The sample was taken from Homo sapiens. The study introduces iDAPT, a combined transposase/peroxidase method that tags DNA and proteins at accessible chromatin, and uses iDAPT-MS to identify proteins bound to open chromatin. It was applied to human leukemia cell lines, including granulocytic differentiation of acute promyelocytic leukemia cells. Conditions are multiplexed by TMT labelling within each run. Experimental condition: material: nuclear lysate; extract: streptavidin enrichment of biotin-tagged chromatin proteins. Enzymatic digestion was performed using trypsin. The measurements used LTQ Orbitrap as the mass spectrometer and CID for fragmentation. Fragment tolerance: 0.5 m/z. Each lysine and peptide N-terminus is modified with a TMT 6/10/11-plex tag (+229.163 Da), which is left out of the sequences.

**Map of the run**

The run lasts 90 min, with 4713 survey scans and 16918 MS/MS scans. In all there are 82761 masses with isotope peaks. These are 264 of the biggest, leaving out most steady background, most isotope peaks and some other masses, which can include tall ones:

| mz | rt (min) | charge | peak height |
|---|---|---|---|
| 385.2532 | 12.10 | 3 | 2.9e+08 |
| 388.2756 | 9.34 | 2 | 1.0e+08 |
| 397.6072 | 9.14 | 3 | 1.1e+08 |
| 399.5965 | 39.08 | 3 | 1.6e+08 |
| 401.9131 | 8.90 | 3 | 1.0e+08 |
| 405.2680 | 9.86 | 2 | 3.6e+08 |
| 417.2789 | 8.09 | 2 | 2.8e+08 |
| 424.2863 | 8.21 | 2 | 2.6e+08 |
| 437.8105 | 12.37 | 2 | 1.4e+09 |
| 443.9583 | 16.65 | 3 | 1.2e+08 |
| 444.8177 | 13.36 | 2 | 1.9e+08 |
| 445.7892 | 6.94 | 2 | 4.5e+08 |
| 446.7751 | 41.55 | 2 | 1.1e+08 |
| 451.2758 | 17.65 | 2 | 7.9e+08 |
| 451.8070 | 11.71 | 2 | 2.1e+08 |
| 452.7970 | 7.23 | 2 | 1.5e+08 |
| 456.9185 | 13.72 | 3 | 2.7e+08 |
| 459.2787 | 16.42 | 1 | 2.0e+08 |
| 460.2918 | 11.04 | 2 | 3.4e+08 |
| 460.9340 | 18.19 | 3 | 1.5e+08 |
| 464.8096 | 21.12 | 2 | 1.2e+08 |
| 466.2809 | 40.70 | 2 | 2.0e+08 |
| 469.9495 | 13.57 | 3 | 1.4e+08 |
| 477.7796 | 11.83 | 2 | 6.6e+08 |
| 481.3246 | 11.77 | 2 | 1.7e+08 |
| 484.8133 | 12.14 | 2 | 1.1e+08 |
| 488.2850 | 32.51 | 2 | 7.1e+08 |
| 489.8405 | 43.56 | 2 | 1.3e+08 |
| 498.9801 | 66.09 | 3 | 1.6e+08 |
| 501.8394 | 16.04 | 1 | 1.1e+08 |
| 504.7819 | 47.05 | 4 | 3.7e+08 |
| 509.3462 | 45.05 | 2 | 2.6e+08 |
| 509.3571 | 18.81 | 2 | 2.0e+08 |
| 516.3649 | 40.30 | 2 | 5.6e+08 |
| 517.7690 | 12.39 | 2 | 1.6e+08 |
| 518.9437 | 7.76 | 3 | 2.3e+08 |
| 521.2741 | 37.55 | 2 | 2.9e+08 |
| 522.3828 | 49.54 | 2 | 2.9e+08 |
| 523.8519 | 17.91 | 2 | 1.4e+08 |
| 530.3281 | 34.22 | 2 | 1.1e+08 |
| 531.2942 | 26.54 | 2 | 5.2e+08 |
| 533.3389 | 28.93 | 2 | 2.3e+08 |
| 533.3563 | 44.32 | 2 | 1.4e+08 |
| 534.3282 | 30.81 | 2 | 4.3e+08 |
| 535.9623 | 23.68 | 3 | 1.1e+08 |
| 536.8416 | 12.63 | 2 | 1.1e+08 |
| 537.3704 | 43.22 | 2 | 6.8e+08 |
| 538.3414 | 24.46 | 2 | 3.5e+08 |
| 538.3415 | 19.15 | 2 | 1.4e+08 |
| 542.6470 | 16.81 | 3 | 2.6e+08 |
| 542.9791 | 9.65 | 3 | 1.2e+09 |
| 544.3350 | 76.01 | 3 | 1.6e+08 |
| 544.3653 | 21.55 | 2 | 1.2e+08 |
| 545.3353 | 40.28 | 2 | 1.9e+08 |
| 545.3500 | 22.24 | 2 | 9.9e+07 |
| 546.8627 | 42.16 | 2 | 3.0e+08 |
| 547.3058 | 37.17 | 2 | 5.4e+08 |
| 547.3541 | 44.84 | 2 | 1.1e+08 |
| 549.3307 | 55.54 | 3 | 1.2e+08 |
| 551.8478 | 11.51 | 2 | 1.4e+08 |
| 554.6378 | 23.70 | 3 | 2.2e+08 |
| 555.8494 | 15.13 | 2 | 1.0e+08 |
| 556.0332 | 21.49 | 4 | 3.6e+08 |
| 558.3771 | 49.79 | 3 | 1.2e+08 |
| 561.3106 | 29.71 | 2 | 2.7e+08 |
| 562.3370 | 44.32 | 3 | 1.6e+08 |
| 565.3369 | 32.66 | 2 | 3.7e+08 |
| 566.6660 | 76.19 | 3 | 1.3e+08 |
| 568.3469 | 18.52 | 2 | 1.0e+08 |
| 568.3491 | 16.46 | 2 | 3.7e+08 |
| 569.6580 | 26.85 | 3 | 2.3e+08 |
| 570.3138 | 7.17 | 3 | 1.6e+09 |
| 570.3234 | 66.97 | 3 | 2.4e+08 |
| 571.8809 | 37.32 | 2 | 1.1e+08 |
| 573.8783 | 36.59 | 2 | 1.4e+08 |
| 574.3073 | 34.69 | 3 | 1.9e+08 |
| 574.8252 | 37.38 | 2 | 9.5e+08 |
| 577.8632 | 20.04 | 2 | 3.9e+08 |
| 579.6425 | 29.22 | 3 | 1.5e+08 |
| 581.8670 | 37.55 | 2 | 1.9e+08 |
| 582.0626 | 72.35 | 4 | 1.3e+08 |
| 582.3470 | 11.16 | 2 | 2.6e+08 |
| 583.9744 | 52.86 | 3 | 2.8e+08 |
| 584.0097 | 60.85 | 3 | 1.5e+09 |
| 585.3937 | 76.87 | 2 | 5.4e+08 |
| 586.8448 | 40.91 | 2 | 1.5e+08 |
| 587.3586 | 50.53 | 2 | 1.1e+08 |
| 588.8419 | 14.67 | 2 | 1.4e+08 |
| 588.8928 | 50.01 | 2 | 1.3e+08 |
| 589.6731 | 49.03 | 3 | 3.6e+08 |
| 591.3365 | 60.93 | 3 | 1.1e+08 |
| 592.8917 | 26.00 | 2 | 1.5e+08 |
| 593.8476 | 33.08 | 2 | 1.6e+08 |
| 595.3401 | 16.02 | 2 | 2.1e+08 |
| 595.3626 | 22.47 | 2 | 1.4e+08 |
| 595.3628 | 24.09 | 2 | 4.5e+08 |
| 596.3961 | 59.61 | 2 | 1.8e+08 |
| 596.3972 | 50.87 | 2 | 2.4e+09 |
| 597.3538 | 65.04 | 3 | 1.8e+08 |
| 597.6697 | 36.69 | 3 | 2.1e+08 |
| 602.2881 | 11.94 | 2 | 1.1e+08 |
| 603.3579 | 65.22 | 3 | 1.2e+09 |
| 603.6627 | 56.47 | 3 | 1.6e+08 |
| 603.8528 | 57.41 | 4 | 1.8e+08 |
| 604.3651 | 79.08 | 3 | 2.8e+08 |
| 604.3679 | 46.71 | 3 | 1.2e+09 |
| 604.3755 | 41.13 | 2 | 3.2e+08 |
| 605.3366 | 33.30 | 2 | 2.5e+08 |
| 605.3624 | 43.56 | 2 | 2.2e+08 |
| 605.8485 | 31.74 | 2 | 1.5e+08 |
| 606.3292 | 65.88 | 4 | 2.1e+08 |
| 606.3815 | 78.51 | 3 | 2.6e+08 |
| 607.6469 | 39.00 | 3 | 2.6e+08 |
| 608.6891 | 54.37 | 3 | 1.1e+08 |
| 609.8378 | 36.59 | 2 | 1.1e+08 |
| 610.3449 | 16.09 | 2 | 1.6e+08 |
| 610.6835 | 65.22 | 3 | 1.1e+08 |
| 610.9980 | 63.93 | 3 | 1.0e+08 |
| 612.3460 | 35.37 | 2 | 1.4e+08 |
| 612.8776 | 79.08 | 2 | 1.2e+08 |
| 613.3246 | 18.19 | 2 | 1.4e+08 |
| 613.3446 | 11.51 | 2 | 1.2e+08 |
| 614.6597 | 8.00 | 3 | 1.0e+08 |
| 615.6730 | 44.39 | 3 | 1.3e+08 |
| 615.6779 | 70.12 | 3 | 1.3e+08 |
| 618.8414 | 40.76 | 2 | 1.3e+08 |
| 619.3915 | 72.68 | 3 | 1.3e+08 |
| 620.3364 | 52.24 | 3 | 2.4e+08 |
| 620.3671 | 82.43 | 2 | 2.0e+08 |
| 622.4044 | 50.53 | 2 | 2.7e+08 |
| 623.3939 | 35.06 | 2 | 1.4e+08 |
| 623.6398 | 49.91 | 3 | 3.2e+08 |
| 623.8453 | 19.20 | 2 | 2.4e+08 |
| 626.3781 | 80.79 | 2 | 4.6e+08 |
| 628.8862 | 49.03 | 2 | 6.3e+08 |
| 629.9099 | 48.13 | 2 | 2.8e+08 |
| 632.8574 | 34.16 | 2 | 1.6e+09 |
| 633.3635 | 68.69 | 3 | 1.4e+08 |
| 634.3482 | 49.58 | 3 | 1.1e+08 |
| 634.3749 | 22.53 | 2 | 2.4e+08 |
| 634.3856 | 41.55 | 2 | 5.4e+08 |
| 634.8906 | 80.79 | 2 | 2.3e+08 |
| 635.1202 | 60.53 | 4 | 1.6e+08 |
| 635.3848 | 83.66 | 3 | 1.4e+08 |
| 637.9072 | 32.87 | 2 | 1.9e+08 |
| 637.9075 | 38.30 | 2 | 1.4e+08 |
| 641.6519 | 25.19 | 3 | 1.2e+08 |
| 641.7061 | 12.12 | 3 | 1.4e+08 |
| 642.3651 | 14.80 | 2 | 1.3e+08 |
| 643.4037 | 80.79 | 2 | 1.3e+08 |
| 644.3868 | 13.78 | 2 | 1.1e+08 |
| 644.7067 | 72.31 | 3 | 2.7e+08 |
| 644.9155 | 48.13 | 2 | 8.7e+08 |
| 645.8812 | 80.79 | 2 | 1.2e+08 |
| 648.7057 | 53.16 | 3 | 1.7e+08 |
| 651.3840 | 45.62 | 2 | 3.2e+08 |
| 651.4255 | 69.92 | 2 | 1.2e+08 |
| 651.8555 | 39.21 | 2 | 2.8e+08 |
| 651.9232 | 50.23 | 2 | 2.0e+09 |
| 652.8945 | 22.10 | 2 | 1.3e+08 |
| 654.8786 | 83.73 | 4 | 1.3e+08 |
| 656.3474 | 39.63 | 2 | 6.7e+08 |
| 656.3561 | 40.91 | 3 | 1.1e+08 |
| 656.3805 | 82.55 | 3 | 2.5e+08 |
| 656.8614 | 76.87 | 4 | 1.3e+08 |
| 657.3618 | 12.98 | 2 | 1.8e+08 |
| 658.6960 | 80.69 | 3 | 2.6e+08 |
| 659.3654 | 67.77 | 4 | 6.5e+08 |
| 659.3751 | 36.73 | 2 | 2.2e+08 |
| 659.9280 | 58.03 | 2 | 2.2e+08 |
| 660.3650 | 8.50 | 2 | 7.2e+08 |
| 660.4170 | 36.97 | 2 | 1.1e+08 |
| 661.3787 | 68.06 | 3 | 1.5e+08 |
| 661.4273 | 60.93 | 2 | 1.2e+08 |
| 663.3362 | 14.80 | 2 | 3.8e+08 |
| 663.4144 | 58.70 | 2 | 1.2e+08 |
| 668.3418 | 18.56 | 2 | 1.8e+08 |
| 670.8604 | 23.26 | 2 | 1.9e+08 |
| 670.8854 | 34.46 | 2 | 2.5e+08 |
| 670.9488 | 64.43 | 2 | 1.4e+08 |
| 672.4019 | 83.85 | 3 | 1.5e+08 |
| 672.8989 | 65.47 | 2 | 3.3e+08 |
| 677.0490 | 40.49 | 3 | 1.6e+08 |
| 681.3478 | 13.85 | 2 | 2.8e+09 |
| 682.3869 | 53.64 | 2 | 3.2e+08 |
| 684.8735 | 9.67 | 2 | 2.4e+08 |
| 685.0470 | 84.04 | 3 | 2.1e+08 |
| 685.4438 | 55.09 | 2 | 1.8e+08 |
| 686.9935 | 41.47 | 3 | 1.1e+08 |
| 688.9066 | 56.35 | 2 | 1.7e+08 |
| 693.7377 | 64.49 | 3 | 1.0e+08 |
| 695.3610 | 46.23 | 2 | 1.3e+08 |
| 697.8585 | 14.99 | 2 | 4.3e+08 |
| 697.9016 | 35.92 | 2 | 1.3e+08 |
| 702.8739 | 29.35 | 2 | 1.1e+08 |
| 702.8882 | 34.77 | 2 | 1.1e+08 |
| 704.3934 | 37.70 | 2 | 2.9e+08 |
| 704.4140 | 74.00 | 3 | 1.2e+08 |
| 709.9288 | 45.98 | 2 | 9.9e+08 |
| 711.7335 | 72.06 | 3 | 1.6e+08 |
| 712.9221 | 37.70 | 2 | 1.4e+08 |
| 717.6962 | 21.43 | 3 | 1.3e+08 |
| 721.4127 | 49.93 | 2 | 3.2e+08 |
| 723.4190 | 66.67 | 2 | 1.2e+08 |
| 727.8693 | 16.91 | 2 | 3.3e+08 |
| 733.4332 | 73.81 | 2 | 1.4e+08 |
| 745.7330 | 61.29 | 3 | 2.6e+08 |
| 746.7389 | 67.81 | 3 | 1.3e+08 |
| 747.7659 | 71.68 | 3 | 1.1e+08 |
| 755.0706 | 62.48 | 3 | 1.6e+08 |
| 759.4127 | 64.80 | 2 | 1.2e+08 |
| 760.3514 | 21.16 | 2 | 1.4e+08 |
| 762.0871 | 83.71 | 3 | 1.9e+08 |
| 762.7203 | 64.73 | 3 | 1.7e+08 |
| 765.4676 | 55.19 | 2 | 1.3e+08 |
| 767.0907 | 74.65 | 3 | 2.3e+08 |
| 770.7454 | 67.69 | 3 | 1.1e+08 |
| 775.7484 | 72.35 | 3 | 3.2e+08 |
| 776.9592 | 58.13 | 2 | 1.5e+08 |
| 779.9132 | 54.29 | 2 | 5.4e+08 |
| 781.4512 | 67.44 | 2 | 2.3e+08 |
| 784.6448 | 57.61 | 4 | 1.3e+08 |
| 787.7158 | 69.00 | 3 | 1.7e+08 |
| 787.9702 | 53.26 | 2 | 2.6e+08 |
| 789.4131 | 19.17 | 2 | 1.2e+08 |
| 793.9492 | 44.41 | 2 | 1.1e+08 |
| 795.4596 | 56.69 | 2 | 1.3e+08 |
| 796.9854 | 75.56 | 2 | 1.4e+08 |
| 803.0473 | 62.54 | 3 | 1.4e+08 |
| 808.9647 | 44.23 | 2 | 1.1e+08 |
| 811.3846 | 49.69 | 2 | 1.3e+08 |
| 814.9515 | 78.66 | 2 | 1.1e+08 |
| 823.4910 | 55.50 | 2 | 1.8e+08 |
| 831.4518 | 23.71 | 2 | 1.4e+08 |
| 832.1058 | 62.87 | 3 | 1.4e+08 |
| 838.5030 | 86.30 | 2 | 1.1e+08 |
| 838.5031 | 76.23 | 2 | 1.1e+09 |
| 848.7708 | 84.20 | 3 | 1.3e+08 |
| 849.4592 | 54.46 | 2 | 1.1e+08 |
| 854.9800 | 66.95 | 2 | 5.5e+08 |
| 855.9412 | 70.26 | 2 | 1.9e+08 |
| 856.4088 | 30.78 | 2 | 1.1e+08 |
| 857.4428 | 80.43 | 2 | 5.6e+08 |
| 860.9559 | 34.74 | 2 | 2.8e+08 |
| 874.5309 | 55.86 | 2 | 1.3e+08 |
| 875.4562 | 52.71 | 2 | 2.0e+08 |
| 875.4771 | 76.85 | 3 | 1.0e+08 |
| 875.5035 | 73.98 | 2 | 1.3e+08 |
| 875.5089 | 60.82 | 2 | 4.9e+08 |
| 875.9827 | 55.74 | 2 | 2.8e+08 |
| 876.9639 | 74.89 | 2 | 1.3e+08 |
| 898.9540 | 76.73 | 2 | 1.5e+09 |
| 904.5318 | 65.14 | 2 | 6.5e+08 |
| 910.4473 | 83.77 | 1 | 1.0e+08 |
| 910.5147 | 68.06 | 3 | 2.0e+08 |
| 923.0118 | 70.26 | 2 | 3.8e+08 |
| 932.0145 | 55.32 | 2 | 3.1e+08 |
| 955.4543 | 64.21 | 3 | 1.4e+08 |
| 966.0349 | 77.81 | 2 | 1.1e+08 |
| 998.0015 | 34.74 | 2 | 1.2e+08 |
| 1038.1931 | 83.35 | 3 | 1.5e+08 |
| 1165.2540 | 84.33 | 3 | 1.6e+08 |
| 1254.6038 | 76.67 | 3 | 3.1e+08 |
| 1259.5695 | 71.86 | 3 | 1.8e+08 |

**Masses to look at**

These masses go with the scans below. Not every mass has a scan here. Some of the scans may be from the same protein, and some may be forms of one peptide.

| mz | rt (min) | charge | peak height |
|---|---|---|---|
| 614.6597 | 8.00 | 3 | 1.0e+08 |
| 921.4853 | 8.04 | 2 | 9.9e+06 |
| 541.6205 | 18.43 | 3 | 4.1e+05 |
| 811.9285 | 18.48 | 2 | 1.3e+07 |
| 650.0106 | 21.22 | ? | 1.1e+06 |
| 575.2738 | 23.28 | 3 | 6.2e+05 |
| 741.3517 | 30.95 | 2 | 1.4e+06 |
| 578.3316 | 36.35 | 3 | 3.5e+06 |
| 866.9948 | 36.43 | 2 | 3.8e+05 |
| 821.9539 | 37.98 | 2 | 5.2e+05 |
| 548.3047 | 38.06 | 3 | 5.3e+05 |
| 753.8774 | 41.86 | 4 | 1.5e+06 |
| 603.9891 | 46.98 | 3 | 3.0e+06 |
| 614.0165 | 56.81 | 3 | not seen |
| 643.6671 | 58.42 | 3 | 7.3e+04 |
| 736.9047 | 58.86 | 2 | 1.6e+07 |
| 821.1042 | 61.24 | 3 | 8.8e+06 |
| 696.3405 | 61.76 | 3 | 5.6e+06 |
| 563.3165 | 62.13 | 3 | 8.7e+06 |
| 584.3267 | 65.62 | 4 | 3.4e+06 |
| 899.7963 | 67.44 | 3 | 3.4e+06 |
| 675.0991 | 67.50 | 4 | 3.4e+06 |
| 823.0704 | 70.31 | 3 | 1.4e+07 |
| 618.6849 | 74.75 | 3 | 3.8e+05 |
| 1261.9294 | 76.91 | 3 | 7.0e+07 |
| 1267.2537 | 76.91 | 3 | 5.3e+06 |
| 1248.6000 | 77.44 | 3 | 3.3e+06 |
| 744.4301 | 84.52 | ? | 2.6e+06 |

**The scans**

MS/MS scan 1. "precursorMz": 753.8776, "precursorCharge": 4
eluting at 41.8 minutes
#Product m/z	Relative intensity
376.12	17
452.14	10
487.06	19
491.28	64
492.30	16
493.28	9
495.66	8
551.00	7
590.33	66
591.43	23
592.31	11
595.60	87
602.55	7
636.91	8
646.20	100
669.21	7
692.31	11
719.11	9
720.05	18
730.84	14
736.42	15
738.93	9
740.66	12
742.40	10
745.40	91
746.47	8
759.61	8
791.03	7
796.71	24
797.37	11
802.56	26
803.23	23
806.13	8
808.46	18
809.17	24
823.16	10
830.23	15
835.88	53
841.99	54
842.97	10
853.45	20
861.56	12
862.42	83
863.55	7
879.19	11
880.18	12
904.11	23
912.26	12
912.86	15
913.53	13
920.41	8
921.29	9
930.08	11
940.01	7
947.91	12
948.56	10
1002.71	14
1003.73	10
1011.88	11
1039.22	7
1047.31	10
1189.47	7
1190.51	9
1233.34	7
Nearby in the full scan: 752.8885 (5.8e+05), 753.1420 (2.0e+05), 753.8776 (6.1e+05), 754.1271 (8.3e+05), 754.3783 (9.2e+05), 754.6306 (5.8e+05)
Top candidate: LPNSDFSQATPNQQTYANSEVDK (confident, 99%)
From: Histone-lysine N-methyltransferase 2C (KMT2C, Q8NEZ4)
Peaks accounted for: 376.12 y1; 491.28 y2; 492.30 y2 isotope; 590.33 y3; 591.43 y3 isotope; 692.31 y10(2+); 742.40 b12-18(2+); 862.42 y13(2+); 912.86 y14(2+); 920.41 y6; 930.08 b15(2+); 947.91 y15(2+); 1011.88 y16(2+) or b16(2+); 1189.47 b9

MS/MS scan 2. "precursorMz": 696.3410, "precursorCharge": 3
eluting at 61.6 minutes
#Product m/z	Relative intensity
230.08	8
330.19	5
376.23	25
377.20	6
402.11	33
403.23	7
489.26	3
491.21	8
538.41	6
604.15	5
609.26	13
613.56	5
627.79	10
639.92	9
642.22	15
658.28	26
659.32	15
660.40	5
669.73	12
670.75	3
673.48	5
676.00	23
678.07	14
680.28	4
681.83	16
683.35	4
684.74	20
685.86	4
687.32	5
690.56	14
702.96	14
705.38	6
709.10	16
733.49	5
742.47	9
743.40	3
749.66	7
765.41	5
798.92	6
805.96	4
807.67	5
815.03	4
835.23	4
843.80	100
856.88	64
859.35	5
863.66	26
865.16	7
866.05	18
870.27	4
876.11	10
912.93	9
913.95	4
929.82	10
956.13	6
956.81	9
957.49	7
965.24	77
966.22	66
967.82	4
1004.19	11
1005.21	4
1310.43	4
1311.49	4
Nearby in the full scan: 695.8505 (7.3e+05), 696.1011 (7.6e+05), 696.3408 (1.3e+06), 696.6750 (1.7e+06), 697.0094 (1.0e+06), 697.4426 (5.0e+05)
Top candidate: GDGPWYYYETIDK + a sodium ion in place of a proton (+21.982 Da) (site open) (probable, 90%)
From: NADH dehydrogenase [ubiquinone] 1 beta subcomplex subunit 5, mitochondrial (NDUFB5, O43674)
Peaks accounted for: 376.23 y1; 377.20 y1 isotope; 402.11 b2; 403.23 b2 isotope; 491.21 y2; 604.15 y3; 673.48 y8(2+); 687.32 y4-18; 690.56 prec-18(3+); 705.38 y4; 742.47 b10(2+) or b5; 798.92 b11(2+); 805.96 y10-18(2+); 815.03 y10(2+); 843.80 y11(2+)

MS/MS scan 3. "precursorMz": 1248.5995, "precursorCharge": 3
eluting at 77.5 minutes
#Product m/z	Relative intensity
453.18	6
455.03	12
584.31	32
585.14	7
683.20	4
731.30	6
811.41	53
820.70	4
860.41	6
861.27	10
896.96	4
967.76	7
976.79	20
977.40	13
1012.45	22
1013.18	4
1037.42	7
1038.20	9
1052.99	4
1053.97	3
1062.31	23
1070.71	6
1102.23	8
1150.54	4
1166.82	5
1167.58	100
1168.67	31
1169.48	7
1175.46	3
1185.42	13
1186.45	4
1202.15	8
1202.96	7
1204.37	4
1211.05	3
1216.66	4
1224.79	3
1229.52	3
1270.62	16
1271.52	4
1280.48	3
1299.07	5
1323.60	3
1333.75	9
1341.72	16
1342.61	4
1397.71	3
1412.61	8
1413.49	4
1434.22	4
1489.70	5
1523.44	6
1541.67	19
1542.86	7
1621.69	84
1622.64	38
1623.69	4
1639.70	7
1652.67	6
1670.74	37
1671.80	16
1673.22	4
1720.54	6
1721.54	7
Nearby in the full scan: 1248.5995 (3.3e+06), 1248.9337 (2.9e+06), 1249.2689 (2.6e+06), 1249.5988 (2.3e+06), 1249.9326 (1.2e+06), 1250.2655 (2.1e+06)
Top candidate: no peptide assigned

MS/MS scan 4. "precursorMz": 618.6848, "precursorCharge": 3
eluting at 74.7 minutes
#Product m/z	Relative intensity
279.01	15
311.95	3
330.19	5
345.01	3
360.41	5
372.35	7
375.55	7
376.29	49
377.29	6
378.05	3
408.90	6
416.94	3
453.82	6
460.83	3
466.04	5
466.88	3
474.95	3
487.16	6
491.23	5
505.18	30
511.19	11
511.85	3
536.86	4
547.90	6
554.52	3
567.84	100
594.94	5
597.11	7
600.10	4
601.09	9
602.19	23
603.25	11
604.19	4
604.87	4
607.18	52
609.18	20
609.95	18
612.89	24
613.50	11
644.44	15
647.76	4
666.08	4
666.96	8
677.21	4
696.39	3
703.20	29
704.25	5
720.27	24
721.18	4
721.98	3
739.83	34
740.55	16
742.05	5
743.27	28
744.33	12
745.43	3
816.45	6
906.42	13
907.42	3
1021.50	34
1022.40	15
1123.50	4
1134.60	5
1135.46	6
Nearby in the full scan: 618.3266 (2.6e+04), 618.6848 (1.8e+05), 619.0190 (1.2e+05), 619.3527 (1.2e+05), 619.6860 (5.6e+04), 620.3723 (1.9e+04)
Top candidate: GIMLVYDITNEK (confident, 99%)
From: Ras-related protein Rab-8A (RAB8A, P61006) (or a close relative)
Peaks accounted for: 376.29 y1; 377.29 y1 isotope; 453.82 b6(2+); 487.16 y2-18; 505.18 y2; 511.19 b7(2+); 567.84 b8(2+); 602.19 y3-17; 603.25 y3-17 isotope; 609.18 b9-18(2+); 612.89 prec-18(3+); 644.44 b4; 703.20 y4-17; 704.25 y4-17 isotope; 720.27 y4; 721.18 y4 isotope; 739.83 b11(2+); 743.27 b5; 744.33 b5 isotope; 906.42 b6; 907.42 b6 isotope; 1021.50 b7; 1022.40 b7 isotope; 1134.60 b8

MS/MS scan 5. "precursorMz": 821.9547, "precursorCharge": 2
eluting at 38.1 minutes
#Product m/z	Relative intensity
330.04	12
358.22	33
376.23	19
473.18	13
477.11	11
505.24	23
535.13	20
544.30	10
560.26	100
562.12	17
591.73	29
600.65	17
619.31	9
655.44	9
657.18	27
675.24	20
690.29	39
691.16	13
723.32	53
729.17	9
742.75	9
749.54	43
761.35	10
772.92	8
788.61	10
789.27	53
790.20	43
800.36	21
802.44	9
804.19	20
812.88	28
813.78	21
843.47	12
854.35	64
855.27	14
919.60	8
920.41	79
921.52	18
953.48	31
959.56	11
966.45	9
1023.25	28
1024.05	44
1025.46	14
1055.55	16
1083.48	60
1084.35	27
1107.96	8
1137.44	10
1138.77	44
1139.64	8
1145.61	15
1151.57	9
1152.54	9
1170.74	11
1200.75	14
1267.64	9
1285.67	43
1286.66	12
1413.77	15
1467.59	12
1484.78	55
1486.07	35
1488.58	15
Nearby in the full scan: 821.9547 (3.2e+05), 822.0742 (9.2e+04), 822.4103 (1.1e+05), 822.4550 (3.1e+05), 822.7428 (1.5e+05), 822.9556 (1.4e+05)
Top candidate: QFGGAVMYPSK (confident, 99%)
From: NADH dehydrogenase [ubiquinone] iron-sulfur protein 2, mitochondrial (NDUFS2, O75306)
Peaks accounted for: 358.22 b1 or y1-18; 376.23 y1; 477.11 y6(2+) or a2; 505.24 b2; 544.30 b3-18; 560.26 y3; 562.12 b3; 619.31 b4; 690.29 b5; 691.16 b5 isotope; 723.32 y4; 761.35 a6; 789.27 b6; 812.88 prec-18(2+); 854.35 y5; 855.27 y5 isotope; 920.41 b7; 921.52 b7 isotope; 953.48 y6; 1083.48 b8; 1084.35 b8 isotope; 1267.64 b10 or y10-18; 1285.67 y10; 1286.66 y10 isotope

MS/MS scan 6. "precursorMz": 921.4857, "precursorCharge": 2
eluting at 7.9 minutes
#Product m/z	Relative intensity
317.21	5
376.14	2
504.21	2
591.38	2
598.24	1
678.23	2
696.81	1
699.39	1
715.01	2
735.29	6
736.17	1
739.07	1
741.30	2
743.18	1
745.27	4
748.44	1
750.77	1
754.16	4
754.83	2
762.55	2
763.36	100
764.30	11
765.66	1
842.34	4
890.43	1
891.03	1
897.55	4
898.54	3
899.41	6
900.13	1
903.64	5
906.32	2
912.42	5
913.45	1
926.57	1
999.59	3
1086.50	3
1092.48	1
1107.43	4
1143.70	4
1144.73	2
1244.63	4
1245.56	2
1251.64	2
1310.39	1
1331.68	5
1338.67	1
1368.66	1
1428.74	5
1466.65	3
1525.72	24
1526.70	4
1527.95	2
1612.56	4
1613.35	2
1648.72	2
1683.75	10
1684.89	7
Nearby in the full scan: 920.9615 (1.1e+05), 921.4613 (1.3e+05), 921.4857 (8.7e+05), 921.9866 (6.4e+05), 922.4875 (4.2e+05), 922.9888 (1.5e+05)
Top candidate: SPPSTGSTYGSSQK (confident, 99%)
From: Thyroid hormone receptor-associated protein 3 (THRAP3, Q9Y2W1)
Peaks accounted for: 317.21 b1; 591.38 y3; 715.01 y12(2+); 735.29 y5; 736.17 y5 isotope; 763.36 y13(2+); 912.42 prec-18(2+); 999.59 y7; 1086.50 y8; 1107.43 b9; 1143.70 y9; 1144.73 y9 isotope; 1244.63 y10; 1245.56 y10 isotope; 1251.64 b11; 1331.68 y11; 1338.67 b12; 1428.74 y12; 1466.65 b13; 1525.72 y13; 1526.70 y13 isotope

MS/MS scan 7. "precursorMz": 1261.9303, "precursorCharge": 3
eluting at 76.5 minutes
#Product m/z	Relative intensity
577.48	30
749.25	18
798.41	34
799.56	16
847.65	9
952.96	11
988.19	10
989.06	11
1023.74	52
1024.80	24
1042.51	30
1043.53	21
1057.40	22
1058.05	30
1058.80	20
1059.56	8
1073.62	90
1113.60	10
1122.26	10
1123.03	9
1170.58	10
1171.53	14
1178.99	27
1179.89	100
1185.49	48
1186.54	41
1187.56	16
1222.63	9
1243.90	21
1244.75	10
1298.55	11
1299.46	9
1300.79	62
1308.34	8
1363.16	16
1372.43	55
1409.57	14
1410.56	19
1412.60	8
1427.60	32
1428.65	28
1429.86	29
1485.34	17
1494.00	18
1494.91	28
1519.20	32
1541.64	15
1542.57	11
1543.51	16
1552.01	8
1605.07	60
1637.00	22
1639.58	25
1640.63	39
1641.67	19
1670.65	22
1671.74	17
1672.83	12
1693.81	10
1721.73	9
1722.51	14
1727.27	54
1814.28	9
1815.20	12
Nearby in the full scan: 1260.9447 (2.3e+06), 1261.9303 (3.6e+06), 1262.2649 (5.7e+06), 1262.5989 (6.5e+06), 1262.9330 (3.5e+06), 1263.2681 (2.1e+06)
Top candidate: none found

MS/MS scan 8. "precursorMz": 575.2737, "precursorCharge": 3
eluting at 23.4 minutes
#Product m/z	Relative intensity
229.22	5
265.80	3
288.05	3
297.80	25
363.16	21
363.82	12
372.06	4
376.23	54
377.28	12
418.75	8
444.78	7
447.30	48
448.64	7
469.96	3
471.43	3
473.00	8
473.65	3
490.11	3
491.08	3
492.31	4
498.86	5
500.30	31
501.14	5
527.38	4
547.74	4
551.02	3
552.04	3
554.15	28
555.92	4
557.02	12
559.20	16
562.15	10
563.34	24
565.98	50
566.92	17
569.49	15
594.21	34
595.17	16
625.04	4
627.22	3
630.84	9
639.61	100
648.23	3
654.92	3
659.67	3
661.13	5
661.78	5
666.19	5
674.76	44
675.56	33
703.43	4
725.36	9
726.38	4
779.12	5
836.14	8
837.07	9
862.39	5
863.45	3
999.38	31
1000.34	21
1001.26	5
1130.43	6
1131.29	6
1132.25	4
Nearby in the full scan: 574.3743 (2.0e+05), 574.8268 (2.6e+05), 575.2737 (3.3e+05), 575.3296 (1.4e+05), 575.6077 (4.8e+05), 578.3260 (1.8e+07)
Top candidate: DN[+0.9840]STMGYMM[+15.9949]AK (probable, 95%)
From: Heat shock protein HSP 90-beta (HSP90AB1, P08238) (or a close relative)
Peaks accounted for: 297.80 y3(2+); 363.16 y4(2+); 376.23 y1; 377.28 y1 isotope; 418.75 b6(2+); 444.78 y5(2+); 447.30 y2; 473.00 y6(2+); 500.30 b7(2+); 565.98 b8(2+); 569.49 prec-18(3+); 594.21 y3; 595.17 y3 isotope; 639.61 b9(2+); 648.23 b4; 674.76 b10(2+); 725.36 y4; 726.38 y4 isotope; 999.38 b7; 1000.34 b7 isotope; 1130.43 b8

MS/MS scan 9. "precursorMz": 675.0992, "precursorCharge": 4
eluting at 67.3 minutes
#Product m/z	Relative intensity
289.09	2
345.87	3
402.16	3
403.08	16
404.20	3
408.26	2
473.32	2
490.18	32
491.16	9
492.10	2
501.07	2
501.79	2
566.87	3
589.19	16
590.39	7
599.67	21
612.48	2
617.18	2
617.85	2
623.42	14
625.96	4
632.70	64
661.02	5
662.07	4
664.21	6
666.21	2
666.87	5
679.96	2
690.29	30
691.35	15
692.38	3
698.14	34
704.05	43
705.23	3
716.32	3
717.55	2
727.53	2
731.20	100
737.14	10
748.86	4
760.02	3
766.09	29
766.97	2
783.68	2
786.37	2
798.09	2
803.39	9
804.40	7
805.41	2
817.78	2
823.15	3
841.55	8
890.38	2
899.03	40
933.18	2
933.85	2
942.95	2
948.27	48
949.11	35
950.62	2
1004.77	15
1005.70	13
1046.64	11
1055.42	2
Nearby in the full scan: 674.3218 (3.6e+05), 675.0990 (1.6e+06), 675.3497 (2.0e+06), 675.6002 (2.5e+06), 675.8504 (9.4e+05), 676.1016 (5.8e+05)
Top candidate: GTAEGAVDAMLLHGQDVITVSNGGR (confident, 99%)
From: ER membrane protein complex subunit 1 (EMC1, Q8N766)
Peaks accounted for: 289.09 y3; 402.16 y8(2+); 403.08 y4; 404.20 y4 isotope; 490.18 y5; 491.16 y5 isotope; 589.19 y6; 590.39 y6 isotope; 623.42 b11(2+); 690.29 y7; 691.35 y7 isotope; 704.05 y21(3+); 716.32 b6; 803.39 y8; 948.27 b17(2+); 1004.77 b18(2+)

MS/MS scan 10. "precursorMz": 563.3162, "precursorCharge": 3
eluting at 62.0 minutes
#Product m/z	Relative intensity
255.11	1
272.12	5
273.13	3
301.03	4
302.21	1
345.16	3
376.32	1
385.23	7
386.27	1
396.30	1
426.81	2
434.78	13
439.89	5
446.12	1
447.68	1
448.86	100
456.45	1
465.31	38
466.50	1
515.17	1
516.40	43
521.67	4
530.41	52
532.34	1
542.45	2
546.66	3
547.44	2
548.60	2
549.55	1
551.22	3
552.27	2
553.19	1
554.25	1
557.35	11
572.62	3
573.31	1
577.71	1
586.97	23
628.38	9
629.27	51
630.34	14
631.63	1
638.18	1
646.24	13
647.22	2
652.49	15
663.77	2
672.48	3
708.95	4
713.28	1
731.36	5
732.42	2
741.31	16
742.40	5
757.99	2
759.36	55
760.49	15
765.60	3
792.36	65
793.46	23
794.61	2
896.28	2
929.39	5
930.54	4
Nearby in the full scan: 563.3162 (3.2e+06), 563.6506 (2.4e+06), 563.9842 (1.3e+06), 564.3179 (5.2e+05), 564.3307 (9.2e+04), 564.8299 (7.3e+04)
Top candidate: DTLSIHYLMLPR (confident, 99%)
From: Isoleucine--tRNA ligase, cytoplasmic (IARS1, P41252)
Peaks accounted for: 272.12 y2; 345.16 b1; 385.23 y3; 386.27 y3 isotope; 448.86 b6(2+); 465.31 y7(2+); 516.40 y4; 530.41 b7(2+); 557.35 prec-18(3+); 586.97 b8(2+); 628.38 b4-18; 629.27 y5; 630.34 y5 isotope; 646.24 b4; 647.22 b4 isotope; 652.49 b9(2+); 672.48 y11(2+); 708.95 b10(2+); 731.36 a5; 741.31 b5-18; 742.40 b5-18 isotope; 759.36 b5; 760.49 b5 isotope; 792.36 y6; 793.46 y6 isotope; 929.39 y7

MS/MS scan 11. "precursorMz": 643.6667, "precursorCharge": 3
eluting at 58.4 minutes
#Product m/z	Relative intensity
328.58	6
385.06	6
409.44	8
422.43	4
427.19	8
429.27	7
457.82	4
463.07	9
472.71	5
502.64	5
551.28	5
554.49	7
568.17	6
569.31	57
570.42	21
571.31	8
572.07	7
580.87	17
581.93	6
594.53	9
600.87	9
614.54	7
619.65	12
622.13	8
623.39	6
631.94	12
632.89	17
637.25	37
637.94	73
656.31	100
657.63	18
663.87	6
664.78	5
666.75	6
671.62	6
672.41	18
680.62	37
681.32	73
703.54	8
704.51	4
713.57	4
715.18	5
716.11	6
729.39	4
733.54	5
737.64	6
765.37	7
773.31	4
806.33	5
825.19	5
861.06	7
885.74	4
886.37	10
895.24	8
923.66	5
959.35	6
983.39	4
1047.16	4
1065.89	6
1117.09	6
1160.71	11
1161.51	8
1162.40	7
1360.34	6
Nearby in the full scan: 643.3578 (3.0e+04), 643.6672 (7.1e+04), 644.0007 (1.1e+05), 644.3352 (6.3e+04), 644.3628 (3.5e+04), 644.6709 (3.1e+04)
Top candidate: AWLDEDSNLSPSPLR (confident, 99%)
From: INO80 complex subunit B (INO80B, Q9C086)
Peaks accounted for: 569.31 y5; 570.42 y5 isotope; 580.87 b8(2+); 637.25 b9(2+); 656.31 y6; 681.32 b10(2+); 729.39 b11(2+); 1160.71 b8; 1161.51 b8 isotope

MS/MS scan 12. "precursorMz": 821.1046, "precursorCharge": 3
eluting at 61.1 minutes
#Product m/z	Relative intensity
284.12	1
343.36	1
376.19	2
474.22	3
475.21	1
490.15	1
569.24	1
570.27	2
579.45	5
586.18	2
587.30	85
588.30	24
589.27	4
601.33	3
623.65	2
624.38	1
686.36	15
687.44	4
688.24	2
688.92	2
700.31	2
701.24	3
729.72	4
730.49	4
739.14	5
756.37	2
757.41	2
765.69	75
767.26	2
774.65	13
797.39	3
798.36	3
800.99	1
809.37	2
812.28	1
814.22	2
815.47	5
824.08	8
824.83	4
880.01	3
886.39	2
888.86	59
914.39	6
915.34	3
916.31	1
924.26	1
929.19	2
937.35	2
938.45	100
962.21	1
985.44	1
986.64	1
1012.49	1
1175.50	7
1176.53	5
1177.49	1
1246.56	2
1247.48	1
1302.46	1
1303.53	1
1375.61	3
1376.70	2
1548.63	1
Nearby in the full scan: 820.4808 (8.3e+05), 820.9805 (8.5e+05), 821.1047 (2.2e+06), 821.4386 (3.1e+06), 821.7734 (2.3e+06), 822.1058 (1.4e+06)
Top candidate: LMPENPTYAETAVEVPNK (confident, 99%)
From: E3 ubiquitin-protein ligase listerin (LTN1, O94822)
Peaks accounted for: 474.22 b2; 475.21 b2 isotope; 587.30 y3; 588.30 y3 isotope; 686.36 y4; 687.44 y4 isotope; 700.31 b4; 729.72 b11-18(2+); 765.69 b12-18(2+); 774.65 b12(2+); 814.22 b5; 824.08 b13(2+); 888.86 b14(2+); 914.39 y6; 915.34 y6 isotope; 938.45 b15(2+); 1012.49 b7; 1175.50 b8; 1176.53 b8 isotope; 1246.56 b9; 1247.48 b9 isotope; 1375.61 b10; 1376.70 b10 isotope

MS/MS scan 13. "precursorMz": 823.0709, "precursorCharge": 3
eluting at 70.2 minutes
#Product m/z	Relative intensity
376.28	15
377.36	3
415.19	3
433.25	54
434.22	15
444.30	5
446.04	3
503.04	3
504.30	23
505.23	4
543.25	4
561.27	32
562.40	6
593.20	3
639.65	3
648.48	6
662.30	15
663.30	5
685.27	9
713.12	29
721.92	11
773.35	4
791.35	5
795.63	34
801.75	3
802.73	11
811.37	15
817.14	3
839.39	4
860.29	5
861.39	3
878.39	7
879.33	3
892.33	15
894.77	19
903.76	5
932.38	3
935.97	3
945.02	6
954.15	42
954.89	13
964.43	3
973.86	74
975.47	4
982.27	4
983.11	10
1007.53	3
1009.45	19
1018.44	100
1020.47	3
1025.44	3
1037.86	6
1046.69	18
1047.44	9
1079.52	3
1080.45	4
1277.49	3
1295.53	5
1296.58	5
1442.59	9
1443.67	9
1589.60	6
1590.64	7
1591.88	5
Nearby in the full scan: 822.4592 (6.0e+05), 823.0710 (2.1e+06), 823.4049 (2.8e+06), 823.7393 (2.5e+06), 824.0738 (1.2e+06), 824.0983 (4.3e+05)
Top candidate: unassigned

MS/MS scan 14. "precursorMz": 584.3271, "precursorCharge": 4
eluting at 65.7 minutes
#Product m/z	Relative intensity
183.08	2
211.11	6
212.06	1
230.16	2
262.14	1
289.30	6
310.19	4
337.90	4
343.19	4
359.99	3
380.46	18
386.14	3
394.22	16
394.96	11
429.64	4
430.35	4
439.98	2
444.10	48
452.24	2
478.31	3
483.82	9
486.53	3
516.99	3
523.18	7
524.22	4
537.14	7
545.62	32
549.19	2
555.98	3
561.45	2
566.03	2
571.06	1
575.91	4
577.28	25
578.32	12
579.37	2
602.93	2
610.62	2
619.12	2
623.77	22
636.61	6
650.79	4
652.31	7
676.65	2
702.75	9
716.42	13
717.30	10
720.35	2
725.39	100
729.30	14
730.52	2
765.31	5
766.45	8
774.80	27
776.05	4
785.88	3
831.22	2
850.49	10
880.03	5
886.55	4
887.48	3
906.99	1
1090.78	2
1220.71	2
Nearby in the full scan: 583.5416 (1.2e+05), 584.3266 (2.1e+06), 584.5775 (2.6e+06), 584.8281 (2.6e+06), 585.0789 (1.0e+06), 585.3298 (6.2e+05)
Top candidate: IPHPLVPFDGPGLELHRPN (confident, 99%)
From: PHD finger protein 3 (PHF3, Q92576)
Peaks accounted for: 289.30 b3(2+); 343.19 b1; 386.14 y3; 394.22 b5(2+); 444.10 b6(2+); 483.82 y13(3+); 523.18 y4; 545.62 y10(2+); 577.28 b3; 578.32 b3 isotope; 623.77 b9(2+); 702.75 b17(3+); 765.31 y6; 774.80 y14(2+); 886.55 b6

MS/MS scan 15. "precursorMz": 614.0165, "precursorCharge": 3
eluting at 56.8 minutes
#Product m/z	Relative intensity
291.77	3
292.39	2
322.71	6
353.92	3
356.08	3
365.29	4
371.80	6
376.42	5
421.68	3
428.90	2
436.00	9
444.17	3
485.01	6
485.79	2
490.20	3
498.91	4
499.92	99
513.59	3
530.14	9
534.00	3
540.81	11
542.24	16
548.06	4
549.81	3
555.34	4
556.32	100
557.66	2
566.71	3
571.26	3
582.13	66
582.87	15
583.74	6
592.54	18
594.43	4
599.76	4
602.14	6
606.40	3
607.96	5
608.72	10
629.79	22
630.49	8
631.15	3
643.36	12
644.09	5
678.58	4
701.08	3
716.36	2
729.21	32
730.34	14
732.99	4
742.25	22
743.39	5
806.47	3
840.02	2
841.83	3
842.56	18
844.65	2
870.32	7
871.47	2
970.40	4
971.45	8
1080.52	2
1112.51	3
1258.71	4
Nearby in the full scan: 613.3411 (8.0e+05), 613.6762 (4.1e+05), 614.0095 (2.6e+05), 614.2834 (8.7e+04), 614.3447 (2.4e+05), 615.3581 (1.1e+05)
Top candidate: YHLVQQLFPGPGVR (confident, 99%)
From: Fanconi anemia group F protein (FANCF, Q9NPI8)
Peaks accounted for: 421.68 y8(2+); 436.00 b5(2+); 499.92 b6(2+); 530.14 b2; 540.81 y10-18(2+); 549.81 y10(2+); 556.32 b7(2+); 582.13 y6; 629.79 b8(2+); 643.36 b3; 729.21 y7; 730.34 y7 isotope; 742.25 b4; 743.39 b4 isotope; 870.32 b5; 871.47 b5 isotope; 970.40 y9

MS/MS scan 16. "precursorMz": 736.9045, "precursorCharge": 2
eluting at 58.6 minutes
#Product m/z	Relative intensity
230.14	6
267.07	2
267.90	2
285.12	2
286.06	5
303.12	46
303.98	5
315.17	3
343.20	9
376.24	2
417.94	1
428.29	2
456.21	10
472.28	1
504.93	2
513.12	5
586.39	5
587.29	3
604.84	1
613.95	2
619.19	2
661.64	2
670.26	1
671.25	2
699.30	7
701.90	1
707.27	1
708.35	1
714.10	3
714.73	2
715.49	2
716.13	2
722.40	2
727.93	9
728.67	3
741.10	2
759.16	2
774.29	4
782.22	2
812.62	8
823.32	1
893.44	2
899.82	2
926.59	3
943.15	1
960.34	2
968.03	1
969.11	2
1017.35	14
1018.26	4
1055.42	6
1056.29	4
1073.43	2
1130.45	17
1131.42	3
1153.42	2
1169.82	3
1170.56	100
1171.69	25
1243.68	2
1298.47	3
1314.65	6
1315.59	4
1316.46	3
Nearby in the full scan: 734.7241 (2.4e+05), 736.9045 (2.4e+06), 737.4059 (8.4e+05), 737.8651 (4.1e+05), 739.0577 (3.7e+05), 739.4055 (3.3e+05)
Top candidate: LIGWLNEDQR (confident, 99%)
From: E3 ubiquitin-protein ligase listerin (LTN1, O94822)
Peaks accounted for: 286.06 y2-17; 303.12 y2; 315.17 a1; 343.20 b1; 428.29 a2; 456.21 b2; 699.30 b4; 727.93 prec-18(2+); 774.29 y6; 926.59 b6; 960.34 y7; 1017.35 y8; 1018.26 y8 isotope; 1055.42 b7; 1056.29 b7 isotope; 1130.45 y9; 1131.42 y9 isotope; 1153.42 b8-17; 1170.56 b8; 1171.69 b8 isotope; 1298.47 b9

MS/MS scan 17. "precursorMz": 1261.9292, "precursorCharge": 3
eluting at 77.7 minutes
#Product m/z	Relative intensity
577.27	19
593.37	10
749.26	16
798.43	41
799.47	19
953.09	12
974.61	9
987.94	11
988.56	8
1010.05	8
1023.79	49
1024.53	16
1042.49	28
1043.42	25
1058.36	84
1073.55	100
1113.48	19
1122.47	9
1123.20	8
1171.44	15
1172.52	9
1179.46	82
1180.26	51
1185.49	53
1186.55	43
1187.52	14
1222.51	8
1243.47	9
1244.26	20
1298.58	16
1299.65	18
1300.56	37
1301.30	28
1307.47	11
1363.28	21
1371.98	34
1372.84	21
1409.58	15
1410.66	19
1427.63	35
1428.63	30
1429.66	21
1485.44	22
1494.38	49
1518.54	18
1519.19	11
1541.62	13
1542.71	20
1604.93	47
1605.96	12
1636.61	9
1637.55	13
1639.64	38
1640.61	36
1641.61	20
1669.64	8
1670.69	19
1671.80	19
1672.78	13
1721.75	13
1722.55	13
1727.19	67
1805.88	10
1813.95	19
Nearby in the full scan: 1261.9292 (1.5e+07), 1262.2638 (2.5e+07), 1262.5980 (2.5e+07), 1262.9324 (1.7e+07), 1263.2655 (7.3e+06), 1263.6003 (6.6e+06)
Top candidate: LGLGIDEDEVAAEEPNAAVPDEIPPLEGDEDASR and a sodium ion in place of a proton (+21.982 Da), position not fixed by the fragments (possible, 40%)
From: Heat shock protein HSP 90-beta (HSP90AB1, P08238), if the peptide is right
Peaks accounted for: 577.27 y5; 593.37 y11(2+); 749.26 y7; 798.43 b6; 799.47 b6 isotope; 987.94 b17(2+); 1023.79 b18(2+); 1024.53 b8-18; 1042.49 b8; 1122.47 y21(2+); 1171.44 b9; 1172.52 b9 isotope; 1179.46 b21(2+); 1185.49 y11; 1222.51 y23(2+); 1243.47 b22(2+); 1298.58 y12; 1300.56 b23(2+); 1307.47 y25(2+); 1371.98 y26(2+); 1409.58 y13-18; 1410.66 y13-17; 1427.63 y13; 1428.63 y13 isotope; 1518.54 b27(2+); 1541.62 b13; 1542.71 y14; 1636.61 y31(2+); 1639.64 y15; 1640.61 y15 isotope; 1721.75 y16-17 or y33(2+)

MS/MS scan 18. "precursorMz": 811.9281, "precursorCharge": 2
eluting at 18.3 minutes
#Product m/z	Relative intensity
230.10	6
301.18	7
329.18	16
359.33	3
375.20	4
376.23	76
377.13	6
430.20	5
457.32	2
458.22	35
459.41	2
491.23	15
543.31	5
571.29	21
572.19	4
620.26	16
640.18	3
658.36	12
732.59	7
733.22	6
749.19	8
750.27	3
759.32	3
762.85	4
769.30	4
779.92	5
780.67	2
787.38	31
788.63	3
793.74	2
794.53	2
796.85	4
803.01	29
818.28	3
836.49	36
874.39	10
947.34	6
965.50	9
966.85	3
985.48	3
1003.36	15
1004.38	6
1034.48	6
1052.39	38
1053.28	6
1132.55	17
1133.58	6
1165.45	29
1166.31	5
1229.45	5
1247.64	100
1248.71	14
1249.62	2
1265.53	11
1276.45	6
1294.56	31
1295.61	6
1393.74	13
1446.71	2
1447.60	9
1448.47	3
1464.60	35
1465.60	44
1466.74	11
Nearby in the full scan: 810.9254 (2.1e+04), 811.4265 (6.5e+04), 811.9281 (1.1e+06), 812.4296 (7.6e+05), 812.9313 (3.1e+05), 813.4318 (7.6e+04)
Top candidate: VELSESEEDK (confident, 99%)
From: Serine/arginine repetitive matrix protein 1 (SRRM1, Q8IYB3)
Peaks accounted for: 301.18 a1; 329.18 b1; 359.33 y1-17; 376.23 y1; 377.13 y1 isotope; 430.20 a2; 458.22 b2; 459.41 b2 isotope; 491.23 y2; 543.31 a3; 571.29 b3; 572.19 b3 isotope; 620.26 y3; 640.18 b4-18; 658.36 b4; 749.19 y4; 750.27 y4 isotope; 759.32 a5; 769.30 b5-18; 787.38 b5; 803.01 prec-18(2+); 818.28 y5-18; 836.49 y5; 874.39 b6; 947.34 y6-18; 965.50 y6; 985.48 b7-18; 1003.36 b7; 1004.38 b7 isotope; 1034.48 y7-18; 1052.39 y7; 1053.28 y7 isotope; 1132.55 b8; 1133.58 b8 isotope; 1165.45 y8; 1166.31 y8 isotope; 1229.45 b9-18; 1247.64 b9; 1248.71 b9 isotope; 1276.45 y9-18; 1294.56 y9; 1295.61 y9 isotope

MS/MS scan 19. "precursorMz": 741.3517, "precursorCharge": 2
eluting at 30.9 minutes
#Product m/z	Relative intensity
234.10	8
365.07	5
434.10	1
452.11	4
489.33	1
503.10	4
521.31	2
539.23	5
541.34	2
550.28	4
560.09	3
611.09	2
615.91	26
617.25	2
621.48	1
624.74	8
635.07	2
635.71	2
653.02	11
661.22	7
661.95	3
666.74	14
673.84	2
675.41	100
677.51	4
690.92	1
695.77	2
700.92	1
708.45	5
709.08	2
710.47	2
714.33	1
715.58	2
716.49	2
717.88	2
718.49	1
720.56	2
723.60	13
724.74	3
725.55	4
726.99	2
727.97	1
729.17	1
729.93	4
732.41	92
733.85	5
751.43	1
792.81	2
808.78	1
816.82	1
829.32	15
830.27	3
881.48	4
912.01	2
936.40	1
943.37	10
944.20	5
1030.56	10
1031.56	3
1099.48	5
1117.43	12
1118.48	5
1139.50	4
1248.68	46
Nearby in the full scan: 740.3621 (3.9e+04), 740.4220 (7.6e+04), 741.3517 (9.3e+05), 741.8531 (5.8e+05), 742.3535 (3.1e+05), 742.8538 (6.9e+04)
Top candidate: LEEDINSSMTN (confident, 99%)
From: Poly(rC)-binding protein 1 (PCBP1, Q15365)
Peaks accounted for: 234.10 y2; 365.07 y3; 452.11 y4; 539.23 y5; 653.02 y6; 732.41 prec-18(2+); 829.32 b5; 830.27 b5 isotope; 881.48 y8; 943.37 b6; 944.20 b6 isotope; 1030.56 b7; 1031.56 b7 isotope; 1099.48 b8-18; 1117.43 b8; 1118.48 b8 isotope; 1139.50 y10; 1248.68 b9

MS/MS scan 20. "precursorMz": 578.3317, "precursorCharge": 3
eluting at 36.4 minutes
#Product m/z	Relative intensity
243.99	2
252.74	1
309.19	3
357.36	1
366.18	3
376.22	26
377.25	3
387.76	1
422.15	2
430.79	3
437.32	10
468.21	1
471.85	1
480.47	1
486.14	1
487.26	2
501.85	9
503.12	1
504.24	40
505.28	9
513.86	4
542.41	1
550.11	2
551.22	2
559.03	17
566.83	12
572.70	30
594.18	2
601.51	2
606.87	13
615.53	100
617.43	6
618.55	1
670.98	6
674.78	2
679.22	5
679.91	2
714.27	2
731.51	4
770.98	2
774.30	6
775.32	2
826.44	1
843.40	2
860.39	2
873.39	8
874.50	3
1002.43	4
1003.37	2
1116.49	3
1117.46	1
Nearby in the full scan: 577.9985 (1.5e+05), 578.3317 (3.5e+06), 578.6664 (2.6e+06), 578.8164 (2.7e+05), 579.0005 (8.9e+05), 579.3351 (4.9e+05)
Top candidate: SLESQVENLQK (confident, 99%)
From: Nucleoprotein TPR (TPR, P12270)
Peaks accounted for: 309.19 y3(2+); 366.18 y4(2+); 376.22 y1; 377.25 y1 isotope; 430.79 y5(2+); 437.32 b6(2+); 487.26 y2-17; 501.85 b7(2+); 504.24 y2; 505.28 y2 isotope; 559.03 b8(2+); 615.53 b9(2+); 617.43 y3; 618.55 y3 isotope; 679.22 b10(2+); 731.51 y4; 774.30 b5; 775.32 b5 isotope; 843.40 y5-17; 860.39 y5; 873.39 b6; 874.50 b6 isotope; 1002.43 b7; 1003.37 b7 isotope; 1116.49 b8; 1117.46 b8 isotope

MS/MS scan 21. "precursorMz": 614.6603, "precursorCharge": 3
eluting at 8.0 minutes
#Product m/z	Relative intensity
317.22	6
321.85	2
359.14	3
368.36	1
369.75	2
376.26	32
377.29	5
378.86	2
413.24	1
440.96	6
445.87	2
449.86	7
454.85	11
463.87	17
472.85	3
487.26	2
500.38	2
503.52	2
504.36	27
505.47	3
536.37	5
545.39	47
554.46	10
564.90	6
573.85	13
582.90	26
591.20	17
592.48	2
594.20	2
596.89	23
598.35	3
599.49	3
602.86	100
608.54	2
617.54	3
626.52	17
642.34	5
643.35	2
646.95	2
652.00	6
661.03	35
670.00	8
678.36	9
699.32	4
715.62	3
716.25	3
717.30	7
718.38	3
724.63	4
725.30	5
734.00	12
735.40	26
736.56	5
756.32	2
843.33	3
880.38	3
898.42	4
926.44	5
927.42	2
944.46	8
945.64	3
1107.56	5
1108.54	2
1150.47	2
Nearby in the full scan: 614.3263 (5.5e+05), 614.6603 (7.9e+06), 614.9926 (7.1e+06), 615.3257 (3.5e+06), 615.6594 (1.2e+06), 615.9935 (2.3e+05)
The same neutral mass as scan 6, at another charge and at about the same time. The peaks in common include that scan's b1, b9, y3 and y5.
Top candidate: SPPSTGSTYGSSQK (confident, 99%)
From: Thyroid hormone receptor-associated protein 3 (THRAP3, Q9Y2W1)
Peaks accounted for: 317.22 b1; 376.26 y1; 377.29 y1 isotope; 449.86 y6(2+); 463.87 b8-18(2+); 472.85 b8(2+); 504.36 y2; 505.47 y2 isotope; 545.39 b9-18(2+); 554.46 b9(2+); 573.85 b10-18(2+); 582.90 b10(2+); 591.20 y3; 598.35 b4; 626.52 b11(2+); 661.03 b12-18(2+); 670.00 b12(2+); 678.36 y4; 699.32 b5; 734.00 b13(2+); 735.40 y5; 736.56 y5 isotope; 756.32 b6; 843.33 b7; 898.42 y6; 926.44 b8-18; 927.42 b8-18 isotope; 944.46 b8; 945.64 b8 isotope; 1107.56 b9; 1108.54 b9 isotope

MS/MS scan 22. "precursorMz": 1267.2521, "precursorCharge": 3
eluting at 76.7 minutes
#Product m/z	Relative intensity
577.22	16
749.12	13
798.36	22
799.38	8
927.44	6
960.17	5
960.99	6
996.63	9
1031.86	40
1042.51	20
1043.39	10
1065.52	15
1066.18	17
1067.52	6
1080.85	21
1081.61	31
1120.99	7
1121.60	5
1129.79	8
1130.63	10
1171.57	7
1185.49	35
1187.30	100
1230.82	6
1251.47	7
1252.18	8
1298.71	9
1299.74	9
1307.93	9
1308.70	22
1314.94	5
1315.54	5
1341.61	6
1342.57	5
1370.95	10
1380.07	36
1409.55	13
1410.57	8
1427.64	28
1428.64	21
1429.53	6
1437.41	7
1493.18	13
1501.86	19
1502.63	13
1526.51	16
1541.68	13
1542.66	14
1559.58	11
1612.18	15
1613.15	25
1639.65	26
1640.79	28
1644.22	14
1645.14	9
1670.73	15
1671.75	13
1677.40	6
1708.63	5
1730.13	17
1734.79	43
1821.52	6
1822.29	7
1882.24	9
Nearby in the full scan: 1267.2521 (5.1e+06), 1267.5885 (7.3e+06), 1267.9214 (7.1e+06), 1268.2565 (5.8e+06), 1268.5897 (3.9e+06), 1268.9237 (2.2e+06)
Top candidate: no confident match

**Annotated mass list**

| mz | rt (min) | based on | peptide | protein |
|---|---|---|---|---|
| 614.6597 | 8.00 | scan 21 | SPPSTGSTYGSSQK | THRAP3 |
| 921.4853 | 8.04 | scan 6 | SPPSTGSTYGSSQK | THRAP3 |
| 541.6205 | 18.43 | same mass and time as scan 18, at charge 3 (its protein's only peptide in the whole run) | VELSESEEDK | SRRM1 (rests on one peptide) |
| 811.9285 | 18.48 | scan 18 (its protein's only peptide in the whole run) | VELSESEEDK | SRRM1 (rests on one peptide) |
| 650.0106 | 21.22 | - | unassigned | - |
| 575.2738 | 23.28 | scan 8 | DN[+0.9840]STMGYMM[+15.9949]AK | HSP90AB1 (or a close relative) |
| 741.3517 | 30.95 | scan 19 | LEEDINSSMTN | PCBP1 |
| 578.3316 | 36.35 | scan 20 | SLESQVENLQK | TPR |
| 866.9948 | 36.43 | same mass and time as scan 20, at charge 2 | SLESQVENLQK | TPR |
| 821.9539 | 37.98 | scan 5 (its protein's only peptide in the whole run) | QFGGAVMYPSK | NDUFS2 (rests on one peptide) |
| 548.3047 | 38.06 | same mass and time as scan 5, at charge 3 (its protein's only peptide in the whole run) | QFGGAVMYPSK | NDUFS2 (rests on one peptide) |
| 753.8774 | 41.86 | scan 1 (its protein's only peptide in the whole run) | LPNSDFSQATPNQQTYANSEVDK | KMT2C (rests on one peptide) |
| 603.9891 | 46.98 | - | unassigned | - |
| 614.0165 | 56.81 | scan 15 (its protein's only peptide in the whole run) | YHLVQQLFPGPGVR | FANCF (rests on one peptide) |
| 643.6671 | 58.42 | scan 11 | AWLDEDSNLSPSPLR | INO80B |
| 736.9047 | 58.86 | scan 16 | LIGWLNEDQR | LTN1 |
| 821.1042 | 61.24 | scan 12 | LMPENPTYAETAVEVPNK | LTN1 |
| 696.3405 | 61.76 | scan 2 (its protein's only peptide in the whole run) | GDGPWYYYETIDK + a sodium ion in place of a proton (+21.982 Da) (site open) | NDUFB5 (rests on one peptide) |
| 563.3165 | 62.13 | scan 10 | DTLSIHYLMLPR | IARS1 |
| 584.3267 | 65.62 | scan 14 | IPHPLVPFDGPGLELHRPN | PHF3 |
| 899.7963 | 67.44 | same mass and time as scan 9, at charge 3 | GTAEGAVDAMLLHGQDVITVSNGGR | EMC1 |
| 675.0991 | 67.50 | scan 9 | GTAEGAVDAMLLHGQDVITVSNGGR | EMC1 |
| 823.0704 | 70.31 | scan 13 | unassigned | - |
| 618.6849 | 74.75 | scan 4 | GIMLVYDITNEK | RAB8A (or a close relative) |
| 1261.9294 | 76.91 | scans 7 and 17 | LGLGIDEDEVAAEEPNAAVPDEIPPLEGDEDASR plus a sodium ion in place of a proton (+21.982 Da), site not determined (only a guess) | HSP90AB1, if the peptide is right |
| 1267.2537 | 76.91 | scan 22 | unassigned | - |
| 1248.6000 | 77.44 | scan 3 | unassigned | - |
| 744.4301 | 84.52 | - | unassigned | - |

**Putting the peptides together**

- Scans 12 and 16: 2 peptides of E3 ubiquitin-protein ligase listerin (LTN1, O94822). These scans cover residues 666-675 and 1519-1536 of its 1766 residues.